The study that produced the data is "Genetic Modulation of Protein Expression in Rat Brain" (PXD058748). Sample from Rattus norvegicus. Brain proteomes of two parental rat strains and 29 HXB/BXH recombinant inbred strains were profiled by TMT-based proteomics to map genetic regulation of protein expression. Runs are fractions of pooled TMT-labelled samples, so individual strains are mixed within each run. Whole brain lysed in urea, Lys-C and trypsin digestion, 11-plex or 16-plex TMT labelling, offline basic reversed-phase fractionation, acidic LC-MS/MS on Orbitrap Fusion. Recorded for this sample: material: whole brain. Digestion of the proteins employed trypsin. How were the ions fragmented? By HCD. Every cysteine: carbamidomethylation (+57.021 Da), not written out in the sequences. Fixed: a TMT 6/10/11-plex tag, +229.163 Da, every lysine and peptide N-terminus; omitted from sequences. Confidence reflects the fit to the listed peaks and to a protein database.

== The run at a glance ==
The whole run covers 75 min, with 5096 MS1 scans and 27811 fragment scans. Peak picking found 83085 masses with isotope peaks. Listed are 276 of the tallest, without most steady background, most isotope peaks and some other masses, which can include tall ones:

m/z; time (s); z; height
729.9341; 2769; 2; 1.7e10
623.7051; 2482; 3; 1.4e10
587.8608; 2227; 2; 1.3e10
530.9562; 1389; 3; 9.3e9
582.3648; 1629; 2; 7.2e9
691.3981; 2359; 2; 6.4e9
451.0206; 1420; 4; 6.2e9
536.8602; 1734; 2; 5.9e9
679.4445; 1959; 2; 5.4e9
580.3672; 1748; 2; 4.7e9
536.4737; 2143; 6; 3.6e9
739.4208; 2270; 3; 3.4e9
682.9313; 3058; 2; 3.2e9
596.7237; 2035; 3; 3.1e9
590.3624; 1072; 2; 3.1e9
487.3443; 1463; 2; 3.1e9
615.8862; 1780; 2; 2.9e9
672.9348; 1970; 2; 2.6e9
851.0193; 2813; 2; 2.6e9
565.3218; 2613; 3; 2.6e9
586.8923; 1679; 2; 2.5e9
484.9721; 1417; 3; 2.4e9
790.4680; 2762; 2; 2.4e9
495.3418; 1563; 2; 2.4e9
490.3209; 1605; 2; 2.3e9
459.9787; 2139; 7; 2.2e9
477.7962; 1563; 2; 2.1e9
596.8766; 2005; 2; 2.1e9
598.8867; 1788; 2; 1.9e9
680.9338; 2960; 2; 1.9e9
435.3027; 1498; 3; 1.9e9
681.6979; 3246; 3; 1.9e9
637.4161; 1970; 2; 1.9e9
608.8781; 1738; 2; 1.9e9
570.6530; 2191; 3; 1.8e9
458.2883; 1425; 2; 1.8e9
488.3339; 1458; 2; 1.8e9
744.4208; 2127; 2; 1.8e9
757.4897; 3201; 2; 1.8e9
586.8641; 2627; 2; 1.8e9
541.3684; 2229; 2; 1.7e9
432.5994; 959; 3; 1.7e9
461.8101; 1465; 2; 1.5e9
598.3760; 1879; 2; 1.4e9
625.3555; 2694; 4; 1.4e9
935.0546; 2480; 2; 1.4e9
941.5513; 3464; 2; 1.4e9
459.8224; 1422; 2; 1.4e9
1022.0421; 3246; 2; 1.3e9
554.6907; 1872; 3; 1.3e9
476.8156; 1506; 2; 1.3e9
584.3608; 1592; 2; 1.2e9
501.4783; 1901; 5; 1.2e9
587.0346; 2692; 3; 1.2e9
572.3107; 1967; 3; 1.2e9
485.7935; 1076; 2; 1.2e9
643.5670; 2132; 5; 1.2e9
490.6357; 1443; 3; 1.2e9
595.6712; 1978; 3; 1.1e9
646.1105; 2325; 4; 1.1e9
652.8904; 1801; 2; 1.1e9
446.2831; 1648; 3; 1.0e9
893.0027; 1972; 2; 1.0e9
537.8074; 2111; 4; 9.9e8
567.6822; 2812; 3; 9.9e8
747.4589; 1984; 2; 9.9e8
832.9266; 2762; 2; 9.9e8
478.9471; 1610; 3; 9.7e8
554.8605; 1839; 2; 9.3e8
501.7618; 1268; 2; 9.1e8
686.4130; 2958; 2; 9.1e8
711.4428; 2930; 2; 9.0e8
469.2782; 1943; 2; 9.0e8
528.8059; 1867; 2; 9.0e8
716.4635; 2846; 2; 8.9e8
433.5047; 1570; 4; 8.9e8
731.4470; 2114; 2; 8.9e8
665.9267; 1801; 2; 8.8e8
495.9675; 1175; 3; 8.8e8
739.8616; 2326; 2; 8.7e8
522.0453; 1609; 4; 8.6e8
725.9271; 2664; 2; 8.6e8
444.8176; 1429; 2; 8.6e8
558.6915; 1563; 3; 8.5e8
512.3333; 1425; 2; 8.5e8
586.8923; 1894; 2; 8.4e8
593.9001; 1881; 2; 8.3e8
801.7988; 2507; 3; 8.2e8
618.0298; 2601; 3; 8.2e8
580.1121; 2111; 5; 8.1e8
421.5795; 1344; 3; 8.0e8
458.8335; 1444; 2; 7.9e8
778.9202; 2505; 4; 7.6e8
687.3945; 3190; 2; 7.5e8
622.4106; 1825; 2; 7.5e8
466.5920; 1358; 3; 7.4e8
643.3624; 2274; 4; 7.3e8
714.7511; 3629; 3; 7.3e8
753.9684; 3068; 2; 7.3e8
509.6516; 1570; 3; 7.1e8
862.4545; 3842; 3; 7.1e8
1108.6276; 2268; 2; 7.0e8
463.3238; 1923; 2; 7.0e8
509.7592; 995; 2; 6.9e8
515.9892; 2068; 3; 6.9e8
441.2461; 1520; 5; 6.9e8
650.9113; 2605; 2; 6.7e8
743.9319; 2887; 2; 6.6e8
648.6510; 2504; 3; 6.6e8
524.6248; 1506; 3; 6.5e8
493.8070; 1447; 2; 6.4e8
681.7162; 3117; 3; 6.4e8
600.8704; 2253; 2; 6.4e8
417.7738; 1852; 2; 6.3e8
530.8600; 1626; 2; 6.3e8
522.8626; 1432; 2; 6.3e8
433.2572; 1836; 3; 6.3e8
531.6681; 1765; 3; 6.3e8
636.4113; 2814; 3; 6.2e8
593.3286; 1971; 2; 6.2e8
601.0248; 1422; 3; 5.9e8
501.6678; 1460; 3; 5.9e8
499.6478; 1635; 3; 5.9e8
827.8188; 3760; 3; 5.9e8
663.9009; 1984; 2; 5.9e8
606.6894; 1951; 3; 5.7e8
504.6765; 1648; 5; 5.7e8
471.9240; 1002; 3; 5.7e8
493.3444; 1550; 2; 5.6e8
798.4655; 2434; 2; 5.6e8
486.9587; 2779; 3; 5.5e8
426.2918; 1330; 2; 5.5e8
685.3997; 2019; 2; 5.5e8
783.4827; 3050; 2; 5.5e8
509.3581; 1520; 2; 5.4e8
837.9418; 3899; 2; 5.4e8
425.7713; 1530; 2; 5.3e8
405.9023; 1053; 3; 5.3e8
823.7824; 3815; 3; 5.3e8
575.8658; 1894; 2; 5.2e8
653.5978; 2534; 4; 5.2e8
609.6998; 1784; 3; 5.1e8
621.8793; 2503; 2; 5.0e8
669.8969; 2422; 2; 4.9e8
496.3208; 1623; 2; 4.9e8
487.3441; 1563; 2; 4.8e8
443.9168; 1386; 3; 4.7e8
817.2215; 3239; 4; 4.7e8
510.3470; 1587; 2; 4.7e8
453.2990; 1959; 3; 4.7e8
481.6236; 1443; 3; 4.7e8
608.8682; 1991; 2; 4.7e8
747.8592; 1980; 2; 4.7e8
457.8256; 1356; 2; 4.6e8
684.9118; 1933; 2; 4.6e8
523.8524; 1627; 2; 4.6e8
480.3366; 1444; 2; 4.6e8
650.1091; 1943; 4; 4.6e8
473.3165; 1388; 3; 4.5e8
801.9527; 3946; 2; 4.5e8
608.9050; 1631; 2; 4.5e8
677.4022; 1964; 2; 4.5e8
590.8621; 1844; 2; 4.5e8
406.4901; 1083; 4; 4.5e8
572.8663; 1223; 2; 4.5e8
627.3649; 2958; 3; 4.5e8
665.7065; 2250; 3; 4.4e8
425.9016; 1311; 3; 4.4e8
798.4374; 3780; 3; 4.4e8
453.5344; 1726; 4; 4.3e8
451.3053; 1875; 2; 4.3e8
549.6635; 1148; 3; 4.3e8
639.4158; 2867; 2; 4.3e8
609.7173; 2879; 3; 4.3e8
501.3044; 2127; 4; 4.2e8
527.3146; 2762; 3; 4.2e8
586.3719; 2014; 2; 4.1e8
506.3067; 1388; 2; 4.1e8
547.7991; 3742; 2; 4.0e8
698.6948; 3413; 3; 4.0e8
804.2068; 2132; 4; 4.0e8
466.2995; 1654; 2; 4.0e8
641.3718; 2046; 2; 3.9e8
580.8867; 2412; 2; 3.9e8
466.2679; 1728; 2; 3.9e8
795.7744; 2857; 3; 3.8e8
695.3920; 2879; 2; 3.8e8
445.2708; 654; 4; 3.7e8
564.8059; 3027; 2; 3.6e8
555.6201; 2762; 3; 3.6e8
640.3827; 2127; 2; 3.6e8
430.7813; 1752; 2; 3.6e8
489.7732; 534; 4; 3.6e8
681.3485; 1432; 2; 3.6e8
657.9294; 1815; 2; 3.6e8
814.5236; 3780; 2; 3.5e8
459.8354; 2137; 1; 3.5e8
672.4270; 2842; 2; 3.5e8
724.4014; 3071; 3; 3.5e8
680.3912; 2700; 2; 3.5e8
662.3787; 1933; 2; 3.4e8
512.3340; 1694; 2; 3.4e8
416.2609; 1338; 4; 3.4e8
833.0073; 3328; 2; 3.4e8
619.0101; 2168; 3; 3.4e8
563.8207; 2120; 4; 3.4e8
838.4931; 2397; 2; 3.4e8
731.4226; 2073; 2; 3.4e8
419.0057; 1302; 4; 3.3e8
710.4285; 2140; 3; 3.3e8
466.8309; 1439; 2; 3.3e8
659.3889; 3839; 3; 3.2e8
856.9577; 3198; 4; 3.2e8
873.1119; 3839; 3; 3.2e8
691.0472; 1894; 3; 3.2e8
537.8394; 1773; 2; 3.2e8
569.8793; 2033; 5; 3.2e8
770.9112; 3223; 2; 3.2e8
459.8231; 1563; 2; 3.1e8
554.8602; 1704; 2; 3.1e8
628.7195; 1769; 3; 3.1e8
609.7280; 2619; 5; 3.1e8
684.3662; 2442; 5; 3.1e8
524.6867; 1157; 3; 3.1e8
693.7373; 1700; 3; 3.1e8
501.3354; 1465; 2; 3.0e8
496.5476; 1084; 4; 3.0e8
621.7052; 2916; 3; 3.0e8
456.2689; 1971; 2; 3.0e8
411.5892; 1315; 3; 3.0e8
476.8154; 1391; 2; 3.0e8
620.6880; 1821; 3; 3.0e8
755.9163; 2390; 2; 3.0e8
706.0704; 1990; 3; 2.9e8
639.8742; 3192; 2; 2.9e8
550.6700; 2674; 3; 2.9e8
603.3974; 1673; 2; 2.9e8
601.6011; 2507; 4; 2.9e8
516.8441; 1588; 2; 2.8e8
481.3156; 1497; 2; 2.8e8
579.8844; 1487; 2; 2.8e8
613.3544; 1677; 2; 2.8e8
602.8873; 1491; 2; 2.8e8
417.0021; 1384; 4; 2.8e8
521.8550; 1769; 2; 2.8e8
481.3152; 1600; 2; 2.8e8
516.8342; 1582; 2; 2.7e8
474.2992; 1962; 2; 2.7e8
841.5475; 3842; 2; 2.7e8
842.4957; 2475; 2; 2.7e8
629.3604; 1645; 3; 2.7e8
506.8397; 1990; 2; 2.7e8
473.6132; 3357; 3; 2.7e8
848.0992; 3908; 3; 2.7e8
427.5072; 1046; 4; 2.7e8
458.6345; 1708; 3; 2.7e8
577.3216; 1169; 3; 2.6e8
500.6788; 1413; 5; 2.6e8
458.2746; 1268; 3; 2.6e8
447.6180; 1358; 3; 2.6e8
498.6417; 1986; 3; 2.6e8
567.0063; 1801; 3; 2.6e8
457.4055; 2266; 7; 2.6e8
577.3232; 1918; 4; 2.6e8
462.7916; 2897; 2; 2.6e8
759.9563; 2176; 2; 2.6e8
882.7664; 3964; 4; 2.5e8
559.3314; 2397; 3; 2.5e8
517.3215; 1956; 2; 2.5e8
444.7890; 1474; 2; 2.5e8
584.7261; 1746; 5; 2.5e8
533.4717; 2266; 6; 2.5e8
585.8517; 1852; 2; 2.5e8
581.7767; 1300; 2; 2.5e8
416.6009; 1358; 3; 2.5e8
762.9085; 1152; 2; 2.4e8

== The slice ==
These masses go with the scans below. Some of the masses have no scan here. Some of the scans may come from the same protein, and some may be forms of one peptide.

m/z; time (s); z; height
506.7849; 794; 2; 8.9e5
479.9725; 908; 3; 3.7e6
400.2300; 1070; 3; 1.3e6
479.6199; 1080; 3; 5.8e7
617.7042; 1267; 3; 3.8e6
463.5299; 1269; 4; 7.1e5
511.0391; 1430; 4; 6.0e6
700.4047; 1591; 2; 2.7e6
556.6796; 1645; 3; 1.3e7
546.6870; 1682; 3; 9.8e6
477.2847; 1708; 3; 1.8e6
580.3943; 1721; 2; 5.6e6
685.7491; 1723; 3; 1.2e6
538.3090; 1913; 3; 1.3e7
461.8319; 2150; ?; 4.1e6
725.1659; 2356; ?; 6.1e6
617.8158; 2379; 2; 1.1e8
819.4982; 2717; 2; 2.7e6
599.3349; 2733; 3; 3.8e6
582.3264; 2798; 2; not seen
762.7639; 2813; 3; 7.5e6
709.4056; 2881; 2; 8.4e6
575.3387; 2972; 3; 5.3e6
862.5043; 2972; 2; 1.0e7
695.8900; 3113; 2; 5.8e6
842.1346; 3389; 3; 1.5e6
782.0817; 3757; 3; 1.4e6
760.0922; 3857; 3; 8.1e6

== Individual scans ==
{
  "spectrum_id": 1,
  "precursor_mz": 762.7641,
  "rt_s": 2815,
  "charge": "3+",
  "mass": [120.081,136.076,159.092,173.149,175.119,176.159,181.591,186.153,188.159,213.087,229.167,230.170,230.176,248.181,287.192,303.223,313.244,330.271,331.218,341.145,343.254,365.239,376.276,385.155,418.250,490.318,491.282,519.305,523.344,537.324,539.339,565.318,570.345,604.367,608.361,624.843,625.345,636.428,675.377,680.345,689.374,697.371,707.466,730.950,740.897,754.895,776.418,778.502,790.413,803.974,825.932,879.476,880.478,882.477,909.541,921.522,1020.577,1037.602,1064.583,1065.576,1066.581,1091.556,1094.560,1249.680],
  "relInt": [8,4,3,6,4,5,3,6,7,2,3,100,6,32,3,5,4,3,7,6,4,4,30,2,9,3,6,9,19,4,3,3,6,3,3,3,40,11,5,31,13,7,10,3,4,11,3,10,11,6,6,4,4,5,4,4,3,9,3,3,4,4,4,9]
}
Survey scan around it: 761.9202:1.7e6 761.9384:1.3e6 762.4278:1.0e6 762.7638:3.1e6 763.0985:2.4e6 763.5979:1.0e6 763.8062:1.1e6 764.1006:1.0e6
Possible sequences:
- TSFDKPDQMAALFK [0.99]
Source protein: Nck-associated protein 1 (Nckap1, P55161)
Fragment annotation:
120.081  imm. F
213.087  internal-PD
230.170  cleaved tag
303.223  a1
331.218  b1
341.145  internal-PDQ
376.276  y1
418.250  b2
519.305  b5++
523.344  y2
537.324  a3
565.318  b3
570.345  internal-DKP
625.345  b7++
636.428  y3
680.345  b4
689.374  b8++
707.466  y4
754.895  b9++
778.502  y5
790.413  b10++
803.974  y10++
825.932  b11++
882.477  b12++
909.541  y6
1020.577  b5-NH3
1037.602  b5
1249.680  b7

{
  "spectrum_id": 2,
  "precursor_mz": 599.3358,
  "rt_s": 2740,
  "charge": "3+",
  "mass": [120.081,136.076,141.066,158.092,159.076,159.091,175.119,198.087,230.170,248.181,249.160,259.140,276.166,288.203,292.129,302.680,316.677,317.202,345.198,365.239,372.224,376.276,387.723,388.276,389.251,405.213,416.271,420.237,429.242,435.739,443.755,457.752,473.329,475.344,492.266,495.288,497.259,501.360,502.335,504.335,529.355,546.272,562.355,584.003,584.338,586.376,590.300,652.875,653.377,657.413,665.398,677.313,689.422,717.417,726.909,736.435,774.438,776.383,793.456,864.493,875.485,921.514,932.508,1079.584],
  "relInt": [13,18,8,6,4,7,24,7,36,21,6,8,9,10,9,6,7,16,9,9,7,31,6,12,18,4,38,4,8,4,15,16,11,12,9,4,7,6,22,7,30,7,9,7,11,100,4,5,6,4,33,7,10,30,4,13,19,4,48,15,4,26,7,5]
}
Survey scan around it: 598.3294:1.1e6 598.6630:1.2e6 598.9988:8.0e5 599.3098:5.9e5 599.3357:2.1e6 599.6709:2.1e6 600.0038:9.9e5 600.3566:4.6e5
Possible sequences:
- SVIGMGTGAGAYILTR [0.99]
Source protein: Protein NDRG1 (Ndrg1, Q6JE36)
Fragment annotation:
136.076  imm. Y
141.066  internal-GT-H2O
158.092  y1-NH3
159.076  internal-GT
175.119  y1
230.170  cleaved tag
259.140  y2-NH3
276.166  y2
292.129  internal-GAY
317.202  b1
372.224  y3-NH3
388.276  a2
389.251  y3
405.213  internal-GAYI
416.271  b2
501.360  a3
502.335  y4
529.355  b3
586.376  b4
665.398  y5
689.422  a5
717.417  b5
736.435  y6
774.438  b6
793.456  y7
864.493  y8
875.485  b7
921.514  y9
932.508  b8
1079.584  y11

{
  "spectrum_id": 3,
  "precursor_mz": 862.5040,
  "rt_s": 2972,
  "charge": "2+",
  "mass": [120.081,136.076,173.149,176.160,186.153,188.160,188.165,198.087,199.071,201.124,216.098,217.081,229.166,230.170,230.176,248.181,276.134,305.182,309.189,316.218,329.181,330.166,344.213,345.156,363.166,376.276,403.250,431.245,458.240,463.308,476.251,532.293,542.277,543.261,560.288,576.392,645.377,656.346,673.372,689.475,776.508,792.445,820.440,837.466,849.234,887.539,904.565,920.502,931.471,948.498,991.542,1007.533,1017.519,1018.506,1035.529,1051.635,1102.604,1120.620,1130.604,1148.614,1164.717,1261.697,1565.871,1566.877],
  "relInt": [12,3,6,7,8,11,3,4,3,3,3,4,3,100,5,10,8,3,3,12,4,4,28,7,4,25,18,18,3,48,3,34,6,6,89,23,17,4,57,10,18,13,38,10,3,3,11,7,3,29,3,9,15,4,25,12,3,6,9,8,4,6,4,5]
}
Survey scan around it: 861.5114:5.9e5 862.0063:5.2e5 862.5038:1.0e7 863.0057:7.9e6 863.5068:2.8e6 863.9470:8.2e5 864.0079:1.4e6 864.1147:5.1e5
Possible sequences:
- NSELFQSLISK [0.99]
Source protein: Potassium channel tetramerization domain containing 8 (Kctd8, A0ABK0LAW4)
Fragment annotation:
120.081  imm. F
198.087  internal-QS-H2O
199.071  internal-SE-H2O
201.124  internal-SL
216.098  internal-QS
217.081  internal-SE
230.170  cleaved tag
276.134  internal-FQ
316.218  a1
329.181  internal-QSL
330.166  internal-SEL
344.213  b1
345.156  internal-FQS-H2O
363.166  internal-FQS
376.276  y1
403.250  a2
431.245  b2
463.308  y2
476.251  internal-LFQS
532.293  a3
542.277  b3-H2O
543.261  b3-NH3
560.288  b3
576.392  y3
645.377  a4
656.346  b4-NH3
673.372  b4
689.475  y4
776.508  y5
792.445  a5
820.440  b5
887.539  y6-NH3
904.565  y6
920.502  a6
931.471  b6-NH3
948.498  b6
1007.533  a7
1017.519  b7-H2O
1018.506  b7-NH3
1035.529  b7
1051.635  y7
1120.620  a8
1130.604  b8-H2O
1148.614  b8
1164.717  y8
1261.697  b9

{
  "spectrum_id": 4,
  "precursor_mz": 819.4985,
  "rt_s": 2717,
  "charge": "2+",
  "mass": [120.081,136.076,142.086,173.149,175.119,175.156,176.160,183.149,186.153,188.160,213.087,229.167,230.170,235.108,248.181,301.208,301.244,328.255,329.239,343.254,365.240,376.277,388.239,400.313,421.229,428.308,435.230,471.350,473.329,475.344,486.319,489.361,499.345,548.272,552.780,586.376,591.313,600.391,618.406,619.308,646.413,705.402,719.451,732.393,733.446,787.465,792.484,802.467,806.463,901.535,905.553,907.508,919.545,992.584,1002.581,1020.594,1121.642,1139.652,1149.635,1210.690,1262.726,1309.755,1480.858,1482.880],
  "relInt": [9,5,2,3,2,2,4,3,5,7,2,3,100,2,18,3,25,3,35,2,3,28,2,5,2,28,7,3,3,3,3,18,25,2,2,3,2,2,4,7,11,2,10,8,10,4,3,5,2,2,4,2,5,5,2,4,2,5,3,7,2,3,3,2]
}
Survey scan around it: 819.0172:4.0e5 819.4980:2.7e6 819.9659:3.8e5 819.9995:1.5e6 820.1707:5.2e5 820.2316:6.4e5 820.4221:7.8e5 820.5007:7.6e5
Possible sequences:
- VVAFSSVTELK [0.99]
Source protein: ATP-dependent 6-phosphofructokinase, liver type (Pfkl, P30835)
Fragment annotation:
120.081  imm. F
230.170  cleaved tag
235.108  internal-FS
301.244  a1
329.239  b1
376.277  y1
400.313  a2
428.308  b2
471.350  a3
489.361  y2
499.345  b3
600.391  y3-H2O
618.406  y3
646.413  b4
719.451  y4
733.446  b5
802.467  b6-H2O
901.535  b7-H2O
905.553  y6
919.545  b7
992.584  y7
1002.581  b8-H2O
1020.594  b8
1121.642  y8-H2O
1139.652  y8
1149.635  b9
1210.690  y9
1262.726  b10
1309.755  y10

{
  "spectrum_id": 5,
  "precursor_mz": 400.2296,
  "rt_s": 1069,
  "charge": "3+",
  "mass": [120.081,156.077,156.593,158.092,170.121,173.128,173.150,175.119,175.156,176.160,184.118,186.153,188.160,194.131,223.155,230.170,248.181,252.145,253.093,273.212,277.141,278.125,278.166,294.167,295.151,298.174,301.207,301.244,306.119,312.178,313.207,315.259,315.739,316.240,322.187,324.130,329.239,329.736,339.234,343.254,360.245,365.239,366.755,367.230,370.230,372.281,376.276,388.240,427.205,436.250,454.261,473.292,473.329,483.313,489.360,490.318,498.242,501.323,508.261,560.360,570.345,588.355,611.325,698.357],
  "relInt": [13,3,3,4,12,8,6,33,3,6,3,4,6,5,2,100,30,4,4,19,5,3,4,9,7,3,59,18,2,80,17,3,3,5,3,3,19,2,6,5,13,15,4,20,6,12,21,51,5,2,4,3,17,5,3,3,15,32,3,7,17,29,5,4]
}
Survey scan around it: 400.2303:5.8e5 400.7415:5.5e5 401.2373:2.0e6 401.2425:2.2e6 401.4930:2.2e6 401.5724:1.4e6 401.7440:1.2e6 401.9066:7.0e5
Possible sequences:
- ASLSLADHR [0.99]
Source protein: Nck-associated protein 1 (Nckap1, P55161)
Fragment annotation:
156.593  y2++
158.092  y1-NH3
175.119  y1
230.170  cleaved tag
253.093  internal-DH
273.212  a1
294.167  y2-H2O
295.151  y2-NH3
301.207  b1
312.178  y2
324.130  internal-ADH
360.245  a2
370.230  b2-H2O
388.240  b2
427.205  y3
473.329  a3
483.313  b3-H2O
498.242  y4
501.323  b3
560.360  a4
570.345  b4-H2O
588.355  b4
611.325  y5
698.357  y6

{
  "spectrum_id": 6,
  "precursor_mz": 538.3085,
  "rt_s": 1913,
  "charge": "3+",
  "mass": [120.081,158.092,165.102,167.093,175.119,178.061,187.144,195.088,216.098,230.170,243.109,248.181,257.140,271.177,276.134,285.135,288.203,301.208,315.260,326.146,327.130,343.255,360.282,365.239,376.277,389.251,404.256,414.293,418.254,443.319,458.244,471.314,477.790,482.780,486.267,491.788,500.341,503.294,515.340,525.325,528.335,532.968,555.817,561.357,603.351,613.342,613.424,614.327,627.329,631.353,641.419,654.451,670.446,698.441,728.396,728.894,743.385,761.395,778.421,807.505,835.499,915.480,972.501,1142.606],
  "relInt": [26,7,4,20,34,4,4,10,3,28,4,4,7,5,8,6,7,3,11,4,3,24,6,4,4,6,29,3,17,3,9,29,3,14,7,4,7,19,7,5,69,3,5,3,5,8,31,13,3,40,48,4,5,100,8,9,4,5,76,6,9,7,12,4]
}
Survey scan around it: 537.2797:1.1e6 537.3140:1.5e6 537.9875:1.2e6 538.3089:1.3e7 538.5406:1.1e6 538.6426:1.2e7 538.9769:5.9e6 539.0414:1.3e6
Possible sequences:
- LQGLGHFQNTIR [0.99]
Source protein: Dystonin (Dst, A0A8I5ZQD4)
Fragment annotation:
120.081  imm. F
158.092  y1-NH3
167.093  internal-GH-CO
175.119  y1
195.088  internal-GH
216.098  internal-NT
230.170  cleaved tag
243.109  internal-QN
257.140  internal-HF-CO
271.177  y2-NH3
276.134  internal-FQ
285.135  internal-HF
288.203  y2
315.260  a1
343.255  b1
389.251  y3
418.254  b6++
443.319  a2
458.244  y7++
471.314  b2
482.780  b7-H2O++
486.267  y4-NH3
491.788  b7++
500.341  a3
503.294  y4
528.335  b3
555.817  b8++
613.342  y5-H2O
613.424  a4
614.327  y5-NH3
627.329  y11-NH3++
631.353  y5
641.419  b4
670.446  a5
698.441  b5
761.395  y6-NH3
778.421  y6
807.505  a6
835.499  b6
915.480  y7
972.501  y8
1142.606  y10

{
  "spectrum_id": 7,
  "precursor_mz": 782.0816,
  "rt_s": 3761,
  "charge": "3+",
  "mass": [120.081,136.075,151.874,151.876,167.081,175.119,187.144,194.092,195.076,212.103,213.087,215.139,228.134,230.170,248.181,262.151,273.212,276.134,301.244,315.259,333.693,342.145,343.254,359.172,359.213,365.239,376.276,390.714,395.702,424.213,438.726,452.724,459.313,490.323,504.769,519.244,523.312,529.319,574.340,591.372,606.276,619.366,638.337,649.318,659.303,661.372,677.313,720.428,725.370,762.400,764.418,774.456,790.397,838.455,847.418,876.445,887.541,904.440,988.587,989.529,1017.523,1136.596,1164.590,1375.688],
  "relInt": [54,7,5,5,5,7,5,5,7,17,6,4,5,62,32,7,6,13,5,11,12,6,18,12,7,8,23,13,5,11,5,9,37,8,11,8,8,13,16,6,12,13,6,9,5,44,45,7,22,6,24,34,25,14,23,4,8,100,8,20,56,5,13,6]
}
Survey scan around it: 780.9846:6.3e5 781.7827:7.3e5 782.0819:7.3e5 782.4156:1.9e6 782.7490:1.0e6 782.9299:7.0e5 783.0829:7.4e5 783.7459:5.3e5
Possible sequences:
- ECSALGGLFQTIISDM[+15.9949]K [0.99]
Source protein: MTSS I-BAR domain containing 1 (Mtss1, A0ABK0LKU5)
Fragment annotation:
120.081  imm. F
187.144  internal-TI-CO
215.139  internal-TI
228.134  internal-LGG
230.170  cleaved tag
276.134  internal-FQ
359.213  b1
376.276  y1
459.313  y2-CH4SO
519.244  b2
523.312  y2
574.340  y3-CH4SO
606.276  b3
638.337  y3
649.318  a4
659.303  b4-H2O
661.372  y4-CH4SO
677.313  b4
725.370  y4
762.400  a5
774.456  y5-CH4SO
790.397  b5
838.455  y5
847.418  b6
876.445  a7
887.541  y6-CH4SO
904.440  b7
988.587  y7-CH4SO
989.529  a8
1017.523  b8
1136.596  a9
1164.590  b9
1375.688  b11-H2O

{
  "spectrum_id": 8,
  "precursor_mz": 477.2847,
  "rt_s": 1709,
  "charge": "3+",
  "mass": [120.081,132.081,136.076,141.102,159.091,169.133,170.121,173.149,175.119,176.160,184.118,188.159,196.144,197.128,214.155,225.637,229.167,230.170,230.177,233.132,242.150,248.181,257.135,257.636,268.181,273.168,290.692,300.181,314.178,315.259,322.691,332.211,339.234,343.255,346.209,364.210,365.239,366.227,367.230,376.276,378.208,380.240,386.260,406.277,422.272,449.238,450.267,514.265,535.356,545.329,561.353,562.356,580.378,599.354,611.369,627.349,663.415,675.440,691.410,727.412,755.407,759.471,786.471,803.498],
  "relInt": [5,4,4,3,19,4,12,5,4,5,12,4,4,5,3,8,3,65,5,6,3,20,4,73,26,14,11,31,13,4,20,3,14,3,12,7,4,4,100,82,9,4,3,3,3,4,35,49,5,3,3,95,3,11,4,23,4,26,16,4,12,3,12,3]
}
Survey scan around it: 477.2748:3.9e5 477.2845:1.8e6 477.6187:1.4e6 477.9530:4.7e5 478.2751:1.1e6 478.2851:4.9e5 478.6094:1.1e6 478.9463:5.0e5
Possible sequences:
- HM[+15.9949]LQIWK [0.85]
- HM[+15.9949]LQLWK [0.10]
Leucine and isoleucine cannot be told apart here.
Source protein: Tetratricopeptide repeat protein 7B (Ttc7b, A0A8I6A7F1)
Fragment annotation (first sequence):
159.091  imm. W
184.118  b1++
214.155  internal-LQ-CO
230.170  cleaved tag
242.150  internal-LQ
257.636  b2++
273.168  y2-NH3++
314.178  b3++
339.234  a1
367.230  b1
376.276  y1
378.208  b4++
450.267  b2-CH4SO
514.265  b2
545.329  y2-NH3
562.356  y2
599.354  a3
627.349  b3
675.440  y3
691.410  b4-CH4SO
727.412  a4
755.407  b4
786.471  y4-NH3
803.498  y4

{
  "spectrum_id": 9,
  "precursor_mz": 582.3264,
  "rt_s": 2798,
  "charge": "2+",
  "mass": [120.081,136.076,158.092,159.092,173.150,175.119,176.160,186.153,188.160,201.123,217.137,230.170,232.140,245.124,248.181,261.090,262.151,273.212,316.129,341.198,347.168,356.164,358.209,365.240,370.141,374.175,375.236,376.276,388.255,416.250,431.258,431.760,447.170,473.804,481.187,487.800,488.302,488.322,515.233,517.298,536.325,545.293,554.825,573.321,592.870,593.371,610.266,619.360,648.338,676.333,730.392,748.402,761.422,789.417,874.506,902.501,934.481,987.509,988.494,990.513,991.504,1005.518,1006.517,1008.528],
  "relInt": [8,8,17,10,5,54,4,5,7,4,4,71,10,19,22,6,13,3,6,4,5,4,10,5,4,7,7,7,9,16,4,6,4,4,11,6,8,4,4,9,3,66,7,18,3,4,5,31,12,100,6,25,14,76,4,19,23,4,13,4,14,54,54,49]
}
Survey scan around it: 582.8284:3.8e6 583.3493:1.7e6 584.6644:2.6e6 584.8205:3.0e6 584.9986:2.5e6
Possible sequences:
- WEMLLSR [0.99]
Source protein: Dystonin (Dst, A0A8I5ZQD4)
Fragment annotation:
158.092  y1-NH3
159.092  imm. W
175.119  y1
201.123  internal-LS
230.170  cleaved tag
245.124  y2-NH3
261.090  internal-EM
262.151  y2
356.164  internal-EML-H2O
358.209  y3-NH3
374.175  internal-EML
375.236  y3
388.255  a1
416.250  b1
488.322  y4
517.298  a2
545.293  b2
573.321  precursor-H2O++
619.360  y5
648.338  a3
676.333  b3
730.392  y6-H2O
748.402  y6
761.422  a4
789.417  b4
874.506  a5
902.501  b5

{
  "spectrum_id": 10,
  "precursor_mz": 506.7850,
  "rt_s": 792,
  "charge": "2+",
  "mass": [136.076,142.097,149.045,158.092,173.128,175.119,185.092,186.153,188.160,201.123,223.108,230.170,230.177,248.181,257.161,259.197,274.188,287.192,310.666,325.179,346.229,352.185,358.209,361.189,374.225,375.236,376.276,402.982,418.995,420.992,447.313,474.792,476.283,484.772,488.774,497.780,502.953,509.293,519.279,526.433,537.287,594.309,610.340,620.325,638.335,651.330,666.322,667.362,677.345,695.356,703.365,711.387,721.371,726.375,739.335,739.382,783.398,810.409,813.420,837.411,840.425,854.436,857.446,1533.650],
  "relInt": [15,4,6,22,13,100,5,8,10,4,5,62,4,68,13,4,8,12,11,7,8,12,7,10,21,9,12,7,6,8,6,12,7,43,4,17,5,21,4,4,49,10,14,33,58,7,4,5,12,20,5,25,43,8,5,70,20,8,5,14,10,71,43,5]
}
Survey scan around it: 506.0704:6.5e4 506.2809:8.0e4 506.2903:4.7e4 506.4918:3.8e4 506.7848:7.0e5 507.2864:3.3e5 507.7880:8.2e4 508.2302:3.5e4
Possible sequences:
- GSYTTVR [0.99]
Source protein: Potassium channel tetramerization domain containing 8 (Kctd8, A0ABK0LAW4)
Fragment annotation:
136.076  imm. Y
158.092  y1-NH3
173.128  internal-TV-CO
175.119  y1
201.123  internal-TV
230.170  cleaved tag
257.161  y2-NH3
259.197  a1
274.188  y2
287.192  b1
346.229  a2
358.209  y3-NH3
374.225  b2
375.236  y3
476.283  y4
497.780  precursor-H2O++
509.293  a3
519.279  b3-H2O
537.287  b3
610.340  a4
620.325  b4-H2O
638.335  b4
711.387  a5
721.371  b5-H2O
726.375  y6
739.382  b5

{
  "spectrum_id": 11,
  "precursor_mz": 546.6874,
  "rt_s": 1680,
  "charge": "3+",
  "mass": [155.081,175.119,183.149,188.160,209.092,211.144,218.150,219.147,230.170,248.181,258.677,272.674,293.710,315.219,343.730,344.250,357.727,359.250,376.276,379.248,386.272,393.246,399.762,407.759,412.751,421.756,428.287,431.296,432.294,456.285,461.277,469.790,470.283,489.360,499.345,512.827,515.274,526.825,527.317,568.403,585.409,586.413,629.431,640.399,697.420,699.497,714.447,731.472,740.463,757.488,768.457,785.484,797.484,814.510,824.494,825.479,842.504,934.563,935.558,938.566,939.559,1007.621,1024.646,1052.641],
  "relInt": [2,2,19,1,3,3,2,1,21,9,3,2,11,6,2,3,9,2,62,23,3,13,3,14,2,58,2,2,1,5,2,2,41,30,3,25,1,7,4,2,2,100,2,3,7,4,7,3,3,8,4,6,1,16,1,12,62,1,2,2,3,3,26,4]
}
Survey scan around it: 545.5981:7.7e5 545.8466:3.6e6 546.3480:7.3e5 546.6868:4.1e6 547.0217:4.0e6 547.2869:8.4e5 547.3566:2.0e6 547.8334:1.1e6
Possible sequences:
- RGTIGAGPIPIK [0.99]
Source protein: MTSS I-BAR domain containing 1 (Mtss1, A0ABK0LKU5)
Fragment annotation:
155.081  internal-GP
183.149  internal-PI-CO
211.144  internal-PI
230.170  cleaved tag
272.674  b3++
293.710  y3++
357.727  b5++
359.250  y1-NH3
376.276  y1
386.272  b1
393.246  b6++
412.751  b7-H2O++
421.756  b7++
461.277  b8-H2O++
470.283  b8++
489.360  y2
526.825  b9++
527.317  b3-NH3
568.403  y3-H2O
586.413  y3
640.399  b4-NH3
697.420  b5-NH3
699.497  y4
714.447  b5
757.488  a6
768.457  b6-NH3
785.484  b6
814.510  a7
824.494  b7-H2O
825.479  b7-NH3
842.504  b7
939.559  b8
1024.646  a9
1052.641  b9

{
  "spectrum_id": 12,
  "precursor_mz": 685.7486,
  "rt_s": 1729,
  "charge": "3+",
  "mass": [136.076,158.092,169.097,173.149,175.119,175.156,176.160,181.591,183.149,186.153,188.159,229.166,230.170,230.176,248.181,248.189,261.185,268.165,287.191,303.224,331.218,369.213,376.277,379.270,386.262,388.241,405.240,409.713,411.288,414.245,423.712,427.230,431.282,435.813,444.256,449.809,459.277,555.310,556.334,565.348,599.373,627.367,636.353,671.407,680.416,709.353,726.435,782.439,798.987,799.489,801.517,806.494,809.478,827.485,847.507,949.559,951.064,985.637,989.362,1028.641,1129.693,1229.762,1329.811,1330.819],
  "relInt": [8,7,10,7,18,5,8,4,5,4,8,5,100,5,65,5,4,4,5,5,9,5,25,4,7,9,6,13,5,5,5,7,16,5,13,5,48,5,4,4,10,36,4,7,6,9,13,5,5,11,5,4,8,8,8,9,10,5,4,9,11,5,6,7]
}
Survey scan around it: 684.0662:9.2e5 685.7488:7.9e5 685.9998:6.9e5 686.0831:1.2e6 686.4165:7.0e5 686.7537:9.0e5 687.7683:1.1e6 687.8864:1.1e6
Possible sequences:
- TGAPAVTVTNLKPATR [0.99]
Source protein: EPH receptor A10 (Epha10, F1LX55)
Fragment annotation:
158.092  y1-NH3
175.119  y1
230.170  cleaved tag
268.165  internal-PAV
303.224  a1
331.218  b1
369.213  internal-PAVT
388.241  b2
427.230  y4-NH3
431.282  a3
444.256  y4
459.277  b3
556.334  b4
565.348  y8++
599.373  a5
627.367  b5
726.435  b6
798.987  y13++
799.489  a7
801.517  y5
806.494  b12++
809.478  b7-H2O
827.485  b7
1028.641  y7
1129.693  y8
1329.811  y10
1330.819  y10 isotope

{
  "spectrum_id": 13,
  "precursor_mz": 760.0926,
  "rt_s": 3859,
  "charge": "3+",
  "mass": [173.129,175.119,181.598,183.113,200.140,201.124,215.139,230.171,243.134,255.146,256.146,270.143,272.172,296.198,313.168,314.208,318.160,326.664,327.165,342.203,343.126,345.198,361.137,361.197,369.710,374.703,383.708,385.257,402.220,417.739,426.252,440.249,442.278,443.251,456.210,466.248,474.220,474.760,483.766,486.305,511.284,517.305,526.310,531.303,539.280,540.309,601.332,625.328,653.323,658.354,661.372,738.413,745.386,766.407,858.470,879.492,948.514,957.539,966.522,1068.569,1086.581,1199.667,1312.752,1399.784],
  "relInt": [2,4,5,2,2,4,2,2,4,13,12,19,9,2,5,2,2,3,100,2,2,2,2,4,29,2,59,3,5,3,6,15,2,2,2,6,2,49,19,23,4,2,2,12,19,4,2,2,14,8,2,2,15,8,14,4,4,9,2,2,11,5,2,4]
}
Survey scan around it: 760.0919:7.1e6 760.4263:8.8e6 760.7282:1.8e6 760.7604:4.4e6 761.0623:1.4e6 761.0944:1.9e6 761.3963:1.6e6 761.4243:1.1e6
Possible sequences:
- DGHNLISLLEVLSGDTLPR [0.99]
Source protein: Dystonin (Dst, A0A8I5ZQD4)
Fragment annotation:
173.129  internal-IS-CO
175.119  y1
183.113  internal-IS-H2O
201.124  internal-IS
215.139  internal-TL
230.171  cleaved tag
243.134  internal-LE
255.146  y2-NH3
270.143  b3++
272.172  y2
296.198  internal-LIS-H2O
314.208  internal-LIS
318.160  b4-H2O++
327.165  b4++
342.203  internal-LEV
345.198  b1
361.137  internal-SGDT
374.703  b5-H2O++
383.708  b5++
385.257  y3
402.220  b2
440.249  b6++
443.251  internal-SLLE
474.760  b7-H2O++
483.766  b7++
486.305  y4
511.284  a3
531.303  b8-H2O++
539.280  b3
540.309  b8++
601.332  y5
625.328  a4
653.323  b4
658.354  y6
661.372  b10++
738.413  a5
745.386  y7
766.407  b5
858.470  y8
879.492  b6
948.514  b7-H2O
957.539  y9
966.522  b7
1068.569  y10-H2O
1086.581  y10
1199.667  y11
1312.752  y12
1399.784  y13

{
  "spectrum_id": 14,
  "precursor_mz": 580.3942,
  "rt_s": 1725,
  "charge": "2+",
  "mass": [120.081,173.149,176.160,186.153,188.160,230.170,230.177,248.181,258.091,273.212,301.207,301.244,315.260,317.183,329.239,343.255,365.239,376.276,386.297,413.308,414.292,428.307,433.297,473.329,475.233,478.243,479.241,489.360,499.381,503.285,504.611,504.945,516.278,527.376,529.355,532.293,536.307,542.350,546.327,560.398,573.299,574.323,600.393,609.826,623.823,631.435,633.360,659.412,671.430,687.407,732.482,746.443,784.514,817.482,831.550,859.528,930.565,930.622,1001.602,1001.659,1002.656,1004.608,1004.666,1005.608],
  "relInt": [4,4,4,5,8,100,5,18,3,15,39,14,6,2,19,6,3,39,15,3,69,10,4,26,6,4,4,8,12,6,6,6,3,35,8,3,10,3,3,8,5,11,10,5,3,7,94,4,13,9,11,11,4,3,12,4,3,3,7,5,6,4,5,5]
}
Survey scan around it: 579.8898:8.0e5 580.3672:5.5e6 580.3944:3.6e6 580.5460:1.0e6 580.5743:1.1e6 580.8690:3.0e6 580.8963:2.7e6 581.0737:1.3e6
Possible sequences:
- VVTAALK [0.90]
Source protein: Dystonin (Dst, A0A8I5ZQD4)
Fragment annotation:
230.170  cleaved tag
301.244  a1
329.239  b1
376.276  y1
428.307  b2
489.360  y2
529.355  b3
560.398  y3
600.393  b4
631.435  y4
671.430  b5
732.482  y5
784.514  b6
831.550  y6

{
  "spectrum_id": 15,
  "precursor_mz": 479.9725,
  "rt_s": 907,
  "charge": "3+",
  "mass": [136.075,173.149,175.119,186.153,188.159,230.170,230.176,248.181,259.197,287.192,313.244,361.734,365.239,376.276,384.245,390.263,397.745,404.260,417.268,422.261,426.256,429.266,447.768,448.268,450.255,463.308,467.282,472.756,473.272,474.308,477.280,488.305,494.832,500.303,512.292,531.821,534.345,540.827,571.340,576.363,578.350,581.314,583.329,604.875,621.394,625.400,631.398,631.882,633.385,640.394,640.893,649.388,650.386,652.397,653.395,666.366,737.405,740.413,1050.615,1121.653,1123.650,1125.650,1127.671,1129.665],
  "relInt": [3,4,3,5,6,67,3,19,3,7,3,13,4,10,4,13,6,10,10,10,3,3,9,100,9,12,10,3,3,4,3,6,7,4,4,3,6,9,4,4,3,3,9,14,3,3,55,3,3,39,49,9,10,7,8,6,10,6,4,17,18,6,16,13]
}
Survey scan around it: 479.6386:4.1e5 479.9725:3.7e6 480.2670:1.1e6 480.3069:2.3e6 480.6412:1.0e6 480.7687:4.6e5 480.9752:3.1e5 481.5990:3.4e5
Possible sequences:
- GYKPASK [0.99]
Source protein: Autophagy-related protein 9A (Atg9a, Q5FWU3)
Fragment annotation:
136.075  imm. Y
230.170  cleaved tag
259.197  a1
287.192  b1
376.276  y1
404.260  b3++
422.261  a2
450.255  b2
463.308  y2
488.305  b5++
494.832  y5++
531.821  b6++
534.345  y3
576.363  y6++
631.398  y4

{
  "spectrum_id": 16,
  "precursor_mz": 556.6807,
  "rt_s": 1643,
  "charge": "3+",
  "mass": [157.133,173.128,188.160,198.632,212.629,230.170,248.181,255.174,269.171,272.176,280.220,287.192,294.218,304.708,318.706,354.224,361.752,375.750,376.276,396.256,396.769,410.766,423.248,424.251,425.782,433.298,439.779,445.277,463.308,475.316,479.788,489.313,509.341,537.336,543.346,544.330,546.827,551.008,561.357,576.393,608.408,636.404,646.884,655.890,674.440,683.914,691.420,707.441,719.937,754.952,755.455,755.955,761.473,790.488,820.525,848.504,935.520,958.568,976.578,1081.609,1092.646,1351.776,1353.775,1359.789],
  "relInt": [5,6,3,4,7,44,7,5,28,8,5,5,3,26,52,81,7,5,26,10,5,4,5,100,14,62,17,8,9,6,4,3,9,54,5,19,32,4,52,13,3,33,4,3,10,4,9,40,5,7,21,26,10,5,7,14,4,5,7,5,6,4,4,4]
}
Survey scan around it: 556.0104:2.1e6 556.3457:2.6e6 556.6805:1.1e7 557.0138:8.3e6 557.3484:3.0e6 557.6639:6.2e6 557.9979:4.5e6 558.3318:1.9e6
Possible sequences:
- GHIVAISSIQGK [0.99]
Source protein: Dehydrogenase/reductase SDR family member 7B (Dhrs7b, Q5RJY4)
Fragment annotation:
212.629  b2++
230.170  cleaved tag
269.171  b3++
287.192  b1
318.706  b4++
354.224  b5++
376.276  y1
396.256  a2
410.766  b6++
424.251  b2
433.298  y2
445.277  b7-H2O++
509.341  a3
537.336  b3
543.346  y3-H2O
544.330  y3-NH3
551.008  precursor-NH3+++
561.357  y3
608.408  a4
636.404  b4
646.884  b11++
674.440  y4
691.420  y11++
707.441  b5
761.473  y5
820.525  b6
848.504  y6
976.578  b8-H2O

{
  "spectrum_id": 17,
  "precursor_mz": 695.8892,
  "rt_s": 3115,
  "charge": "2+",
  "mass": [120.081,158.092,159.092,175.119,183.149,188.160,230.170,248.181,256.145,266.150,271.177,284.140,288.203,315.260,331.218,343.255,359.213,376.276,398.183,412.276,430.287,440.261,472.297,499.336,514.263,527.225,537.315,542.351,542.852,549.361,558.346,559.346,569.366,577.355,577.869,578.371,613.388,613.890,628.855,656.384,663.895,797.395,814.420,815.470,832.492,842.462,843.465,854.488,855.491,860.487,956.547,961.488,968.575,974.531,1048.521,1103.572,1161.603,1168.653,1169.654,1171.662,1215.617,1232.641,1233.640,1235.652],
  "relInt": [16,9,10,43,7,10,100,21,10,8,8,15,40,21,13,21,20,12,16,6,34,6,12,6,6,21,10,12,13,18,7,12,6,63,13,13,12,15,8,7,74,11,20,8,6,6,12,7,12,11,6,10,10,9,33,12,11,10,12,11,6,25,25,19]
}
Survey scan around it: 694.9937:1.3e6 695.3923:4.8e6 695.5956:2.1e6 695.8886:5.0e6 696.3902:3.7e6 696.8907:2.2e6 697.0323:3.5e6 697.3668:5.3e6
Possible sequences:
- ISFPWNEIR [0.99]
Source protein: Merlin (Nf2, Q63648)
Fragment annotation:
120.081  imm. F
158.092  y1-NH3
159.092  imm. W
175.119  y1
230.170  cleaved tag
256.145  internal-PW-CO
266.150  y4++
271.177  y2-NH3
284.140  internal-PW
288.203  y2
315.260  a1
343.255  b1
398.183  internal-PWN
412.276  b2-H2O
430.287  b2
514.263  y4-NH3
527.225  internal-PWNE
549.361  a3
559.346  b3-H2O
577.355  b3
797.395  y6-NH3
814.420  y6
832.492  a5
860.487  b5
961.488  y7
974.531  b6
1048.521  y8
1103.572  b7

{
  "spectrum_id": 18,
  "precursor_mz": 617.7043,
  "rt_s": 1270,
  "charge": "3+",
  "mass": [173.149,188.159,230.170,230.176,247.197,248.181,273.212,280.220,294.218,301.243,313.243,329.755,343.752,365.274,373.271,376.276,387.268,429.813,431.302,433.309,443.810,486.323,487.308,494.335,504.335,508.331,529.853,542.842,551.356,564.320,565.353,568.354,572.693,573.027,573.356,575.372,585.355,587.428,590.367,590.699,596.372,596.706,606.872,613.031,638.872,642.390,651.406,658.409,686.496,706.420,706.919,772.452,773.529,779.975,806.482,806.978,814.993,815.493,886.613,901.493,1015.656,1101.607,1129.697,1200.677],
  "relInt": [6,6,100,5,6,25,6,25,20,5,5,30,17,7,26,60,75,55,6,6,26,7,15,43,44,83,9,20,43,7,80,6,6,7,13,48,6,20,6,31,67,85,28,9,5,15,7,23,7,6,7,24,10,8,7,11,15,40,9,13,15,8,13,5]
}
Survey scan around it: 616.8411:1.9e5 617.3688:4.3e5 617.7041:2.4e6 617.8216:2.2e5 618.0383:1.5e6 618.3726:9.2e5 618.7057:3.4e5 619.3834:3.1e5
Possible sequences:
- KVSLENM[+15.9949]AQK [0.99]
Source protein: Dystonin (Dst, A0A8I5ZQD4)
Fragment annotation:
230.170  cleaved tag
294.218  b1++
343.752  b2++
376.276  y1
387.268  b3++
443.810  b4++
486.323  y2-H2O
487.308  y2-NH3
504.335  y2
508.331  b5++
565.353  b6++
575.372  y3
587.428  b1
596.372  precursor-CH4SO+++
596.706  precursor-CH4SO+++ isotope
638.872  b7++
658.409  y4-CH4SO
686.496  b2
772.452  y5-CH4SO
773.529  b3
886.613  b4
901.493  y6-CH4SO
1015.656  b5
1101.607  y8-CH4SO
1129.697  b6
1200.677  y9-CH4SO

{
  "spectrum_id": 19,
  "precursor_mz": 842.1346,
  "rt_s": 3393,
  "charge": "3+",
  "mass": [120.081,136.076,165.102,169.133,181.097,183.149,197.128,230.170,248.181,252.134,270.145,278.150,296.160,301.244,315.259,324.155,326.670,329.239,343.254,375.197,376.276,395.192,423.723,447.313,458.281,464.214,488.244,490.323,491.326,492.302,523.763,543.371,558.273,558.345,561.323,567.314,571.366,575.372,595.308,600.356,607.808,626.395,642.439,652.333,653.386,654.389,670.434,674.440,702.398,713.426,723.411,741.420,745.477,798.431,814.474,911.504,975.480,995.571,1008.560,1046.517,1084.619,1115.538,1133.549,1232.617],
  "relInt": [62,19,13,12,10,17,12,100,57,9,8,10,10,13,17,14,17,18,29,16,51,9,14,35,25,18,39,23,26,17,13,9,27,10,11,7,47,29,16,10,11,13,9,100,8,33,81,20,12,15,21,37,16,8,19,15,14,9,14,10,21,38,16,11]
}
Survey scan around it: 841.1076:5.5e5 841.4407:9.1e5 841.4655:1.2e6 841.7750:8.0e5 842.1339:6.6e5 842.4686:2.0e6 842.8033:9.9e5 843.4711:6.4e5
Possible sequences:
- VYCPPEASVLLASYAVQAK [0.99]
Source protein: Merlin (Nf2, Q63648)
Fragment annotation:
136.076  imm. Y
230.170  cleaved tag
301.244  a1
324.155  internal-PPE
329.239  b1
376.276  y1
395.192  internal-PPEA
447.313  y2
492.302  b2
558.345  y3-NH3
575.372  y3
652.333  b3
674.440  y4
745.477  y5
975.480  b6
995.571  y7
1046.517  b7
1115.538  b8-H2O
1133.549  b8
1232.617  b9

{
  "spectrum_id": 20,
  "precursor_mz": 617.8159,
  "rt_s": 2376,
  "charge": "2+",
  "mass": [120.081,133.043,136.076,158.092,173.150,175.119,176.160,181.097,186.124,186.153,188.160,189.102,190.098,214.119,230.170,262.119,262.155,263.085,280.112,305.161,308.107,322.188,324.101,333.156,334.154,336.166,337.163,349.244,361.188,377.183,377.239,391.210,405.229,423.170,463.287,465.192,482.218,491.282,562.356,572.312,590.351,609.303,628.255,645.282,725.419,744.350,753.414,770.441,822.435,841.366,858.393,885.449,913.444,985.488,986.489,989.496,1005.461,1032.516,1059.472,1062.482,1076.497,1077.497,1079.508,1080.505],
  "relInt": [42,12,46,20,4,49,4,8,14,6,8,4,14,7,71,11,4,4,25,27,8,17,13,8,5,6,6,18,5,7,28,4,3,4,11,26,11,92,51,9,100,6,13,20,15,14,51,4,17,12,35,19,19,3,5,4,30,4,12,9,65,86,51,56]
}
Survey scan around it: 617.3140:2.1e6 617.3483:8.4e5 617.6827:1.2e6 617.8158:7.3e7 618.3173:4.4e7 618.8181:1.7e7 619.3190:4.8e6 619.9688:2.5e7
Possible sequences:
- FNVYCFR [0.99]
Source protein: Brevican core protein (Bcan, P55068)
Fragment annotation:
120.081  imm. F
133.043  imm. C(cam)
136.076  imm. Y
158.092  y1-NH3
175.119  y1
186.124  internal-NV-CO
214.119  internal-NV
230.170  cleaved tag
280.112  internal-CF-CO
305.161  y2-NH3
308.107  internal-CF
322.188  y2
324.101  internal-YC
349.244  a1
377.183  internal-NVY
377.239  b1
423.170  internal-VYC
463.287  a2
465.192  y3-NH3
482.218  y3
491.282  b2
562.356  a3
590.351  b3
609.303  precursor-NH3++
628.255  y4-NH3
645.282  y4
725.419  a4
744.350  y5
753.414  b4
841.366  y6-NH3
858.393  y6
885.449  a5
913.444  b5

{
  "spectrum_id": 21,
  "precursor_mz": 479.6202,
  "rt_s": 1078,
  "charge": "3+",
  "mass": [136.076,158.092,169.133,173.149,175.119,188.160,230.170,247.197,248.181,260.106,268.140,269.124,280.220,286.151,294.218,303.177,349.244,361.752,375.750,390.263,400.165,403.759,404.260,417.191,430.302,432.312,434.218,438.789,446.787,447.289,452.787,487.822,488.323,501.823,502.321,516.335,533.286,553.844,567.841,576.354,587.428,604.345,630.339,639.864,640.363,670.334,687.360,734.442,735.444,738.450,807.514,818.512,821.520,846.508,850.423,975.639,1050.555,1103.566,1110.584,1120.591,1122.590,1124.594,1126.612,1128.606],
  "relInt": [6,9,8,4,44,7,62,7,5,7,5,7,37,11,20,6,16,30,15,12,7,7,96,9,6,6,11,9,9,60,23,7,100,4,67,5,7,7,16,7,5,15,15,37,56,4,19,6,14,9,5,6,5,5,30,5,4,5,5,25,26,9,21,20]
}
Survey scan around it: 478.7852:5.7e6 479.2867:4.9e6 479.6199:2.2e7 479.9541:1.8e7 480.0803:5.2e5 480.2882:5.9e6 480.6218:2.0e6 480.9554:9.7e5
Possible sequences:
- KYGPVMQR [0.99]
Source protein: Nck-associated protein 1 (Nckap1, P55161)
Fragment annotation:
136.076  imm. Y
158.092  y1-NH3
175.119  y1
230.170  cleaved tag
286.151  y2-NH3
294.218  b1++
303.177  y2
375.750  b2++
404.260  b3++
417.191  y3-NH3
434.218  y3
452.787  b4++
502.321  b5++
533.286  y4
567.841  b6++
587.428  b1
630.339  y5
670.334  y6-NH3
687.360  y6
807.514  b3
850.423  y7

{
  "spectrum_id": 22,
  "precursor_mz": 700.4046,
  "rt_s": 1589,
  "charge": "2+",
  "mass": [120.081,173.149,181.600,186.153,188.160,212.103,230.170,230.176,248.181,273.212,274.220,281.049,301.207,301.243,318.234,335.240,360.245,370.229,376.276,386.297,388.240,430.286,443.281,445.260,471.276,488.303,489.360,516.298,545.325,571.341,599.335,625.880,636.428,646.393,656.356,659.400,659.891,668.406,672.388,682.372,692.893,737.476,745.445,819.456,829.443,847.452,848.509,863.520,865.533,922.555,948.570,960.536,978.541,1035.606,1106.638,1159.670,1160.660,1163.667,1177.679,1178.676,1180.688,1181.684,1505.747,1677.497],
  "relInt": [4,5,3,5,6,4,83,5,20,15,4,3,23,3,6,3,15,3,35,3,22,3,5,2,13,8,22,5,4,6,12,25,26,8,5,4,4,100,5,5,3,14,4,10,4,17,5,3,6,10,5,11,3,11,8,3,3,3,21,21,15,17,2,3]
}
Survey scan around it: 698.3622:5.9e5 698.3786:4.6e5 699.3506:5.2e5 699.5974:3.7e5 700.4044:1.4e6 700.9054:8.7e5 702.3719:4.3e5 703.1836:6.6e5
Possible sequences:
- ASM[+15.9949]QTFLK [0.99]
Source protein: Dystonin (Dst, A0A8I5ZQD4)
Fragment annotation:
120.081  imm. F
230.170  cleaved tag
273.212  a1
301.207  b1
360.245  a2
370.229  b2-H2O
376.276  y1
388.240  b2
471.276  b3-CH4SO
489.360  y2
599.335  b4-CH4SO
636.428  y3
668.406  precursor-CH4SO++
737.476  y4
847.452  b6-CH4SO
848.509  y5-NH3
865.533  y5
948.570  y6-CH4SO
960.536  b7-CH4SO
1035.606  y7-CH4SO

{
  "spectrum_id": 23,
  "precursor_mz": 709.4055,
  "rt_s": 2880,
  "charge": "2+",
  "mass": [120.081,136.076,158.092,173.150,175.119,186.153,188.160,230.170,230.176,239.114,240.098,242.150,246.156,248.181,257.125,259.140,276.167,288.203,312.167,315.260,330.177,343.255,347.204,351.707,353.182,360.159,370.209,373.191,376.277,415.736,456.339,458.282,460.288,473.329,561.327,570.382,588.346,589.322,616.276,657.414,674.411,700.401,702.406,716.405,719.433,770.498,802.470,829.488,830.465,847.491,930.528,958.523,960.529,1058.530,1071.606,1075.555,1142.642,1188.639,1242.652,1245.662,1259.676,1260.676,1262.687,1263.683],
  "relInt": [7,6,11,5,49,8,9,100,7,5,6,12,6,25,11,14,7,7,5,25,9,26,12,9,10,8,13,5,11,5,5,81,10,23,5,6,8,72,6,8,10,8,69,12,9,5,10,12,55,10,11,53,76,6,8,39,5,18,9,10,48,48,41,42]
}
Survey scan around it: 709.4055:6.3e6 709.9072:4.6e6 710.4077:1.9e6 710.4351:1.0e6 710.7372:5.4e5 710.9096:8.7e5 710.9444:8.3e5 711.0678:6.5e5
Possible sequences:
- LDMLQQIATR [0.99]
Source protein: Dystonin (Dst, A0A8I5ZQD4)
Fragment annotation:
158.092  y1-NH3
175.119  y1
230.170  cleaved tag
242.150  internal-LQ
257.125  internal-QQ
259.140  y2-NH3
276.167  y2
315.260  a1
330.177  y3-NH3
343.255  b1
347.204  y3
360.159  internal-DML
370.209  internal-LQQ
373.191  internal-MLQ
458.282  b2
460.288  y4
561.327  a3
588.346  y5
589.322  b3
674.411  a4
700.401  precursor-H2O++
702.406  b4
716.405  y6
802.470  a5
829.488  y7
830.465  b5
930.528  a6
958.523  b6
960.529  y8
1058.530  y9-NH3
1071.606  b7
1075.555  y9
1142.642  b8

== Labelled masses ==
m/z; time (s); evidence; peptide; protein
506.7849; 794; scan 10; GSYTTVR; Kctd8
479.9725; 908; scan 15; GYKPASK; Atg9a
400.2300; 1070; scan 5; ASLSLADHR; Nckap1
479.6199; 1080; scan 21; KYGPVMQR; Nckap1
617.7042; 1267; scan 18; KVSLENM[+15.9949]AQK; Dst
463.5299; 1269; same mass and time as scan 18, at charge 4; KVSLENM[+15.9949]AQK; Dst
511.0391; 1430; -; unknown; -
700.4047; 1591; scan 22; ASM[+15.9949]QTFLK; Dst
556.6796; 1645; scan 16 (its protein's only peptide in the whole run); GHIVAISSIQGK; Dhrs7b (rests on one peptide)
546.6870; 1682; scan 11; RGTIGAGPIPIK; Mtss1
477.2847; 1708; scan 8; HM[+15.9949]LQIWK; Ttc7b
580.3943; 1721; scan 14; VVTAALK; Dst
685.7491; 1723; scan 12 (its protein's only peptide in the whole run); TGAPAVTVTNLKPATR; Epha10 (rests on one peptide)
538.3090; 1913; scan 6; LQGLGHFQNTIR; Dst
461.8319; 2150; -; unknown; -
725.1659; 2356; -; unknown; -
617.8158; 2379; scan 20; FNVYCFR; Bcan
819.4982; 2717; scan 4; VVAFSSVTELK; Pfkl
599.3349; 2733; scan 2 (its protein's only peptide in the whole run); SVIGMGTGAGAYILTR; Ndrg1 (rests on one peptide)
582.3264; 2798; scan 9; WEMLLSR; Dst
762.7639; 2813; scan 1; TSFDKPDQMAALFK; Nckap1
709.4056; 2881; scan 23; LDMLQQIATR; Dst
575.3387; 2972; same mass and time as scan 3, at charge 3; NSELFQSLISK; Kctd8
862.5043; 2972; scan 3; NSELFQSLISK; Kctd8
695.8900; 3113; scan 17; ISFPWNEIR; Nf2
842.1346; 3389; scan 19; VYCPPEASVLLASYAVQAK; Nf2
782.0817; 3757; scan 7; ECSALGGLFQTIISDM[+15.9949]K; Mtss1
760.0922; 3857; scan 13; DGHNLISLLEVLSGDTLPR; Dst

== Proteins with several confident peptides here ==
- Scans 1, 5 and 21: 3 peptides of Nck-associated protein 1 (Nckap1, P55161). These scans cover residues 421-428, 502-510 and 882-895 of its 1128 residues.
- Scans 3 and 10: 2 peptides of Potassium channel tetramerization domain containing 8 (Kctd8, A0ABK0LAW4). These scans cover residues 218-224 and 422-432 of its 486 residues.
- Scans 6, 9, 13, 14, 18, 22 and 23: 7 peptides of Dystonin (Dst, A0A8I5ZQD4). These scans cover residues 243-261, 561-570, 3842-3848, 5147-5156, 5263-5274, 5305-5312 and 5575-5581 of its 7701 residues.
- Scans 7 and 11: 2 peptides of MTSS I-BAR domain containing 1 (Mtss1, A0ABK0LKU5). These scans cover residues 39-55 and 672-683 of its 826 residues.
- Scans 17 and 19: 2 peptides of Merlin (Nf2, Q63648). These scans cover residues 127-145 and 250-258 of its 586 residues.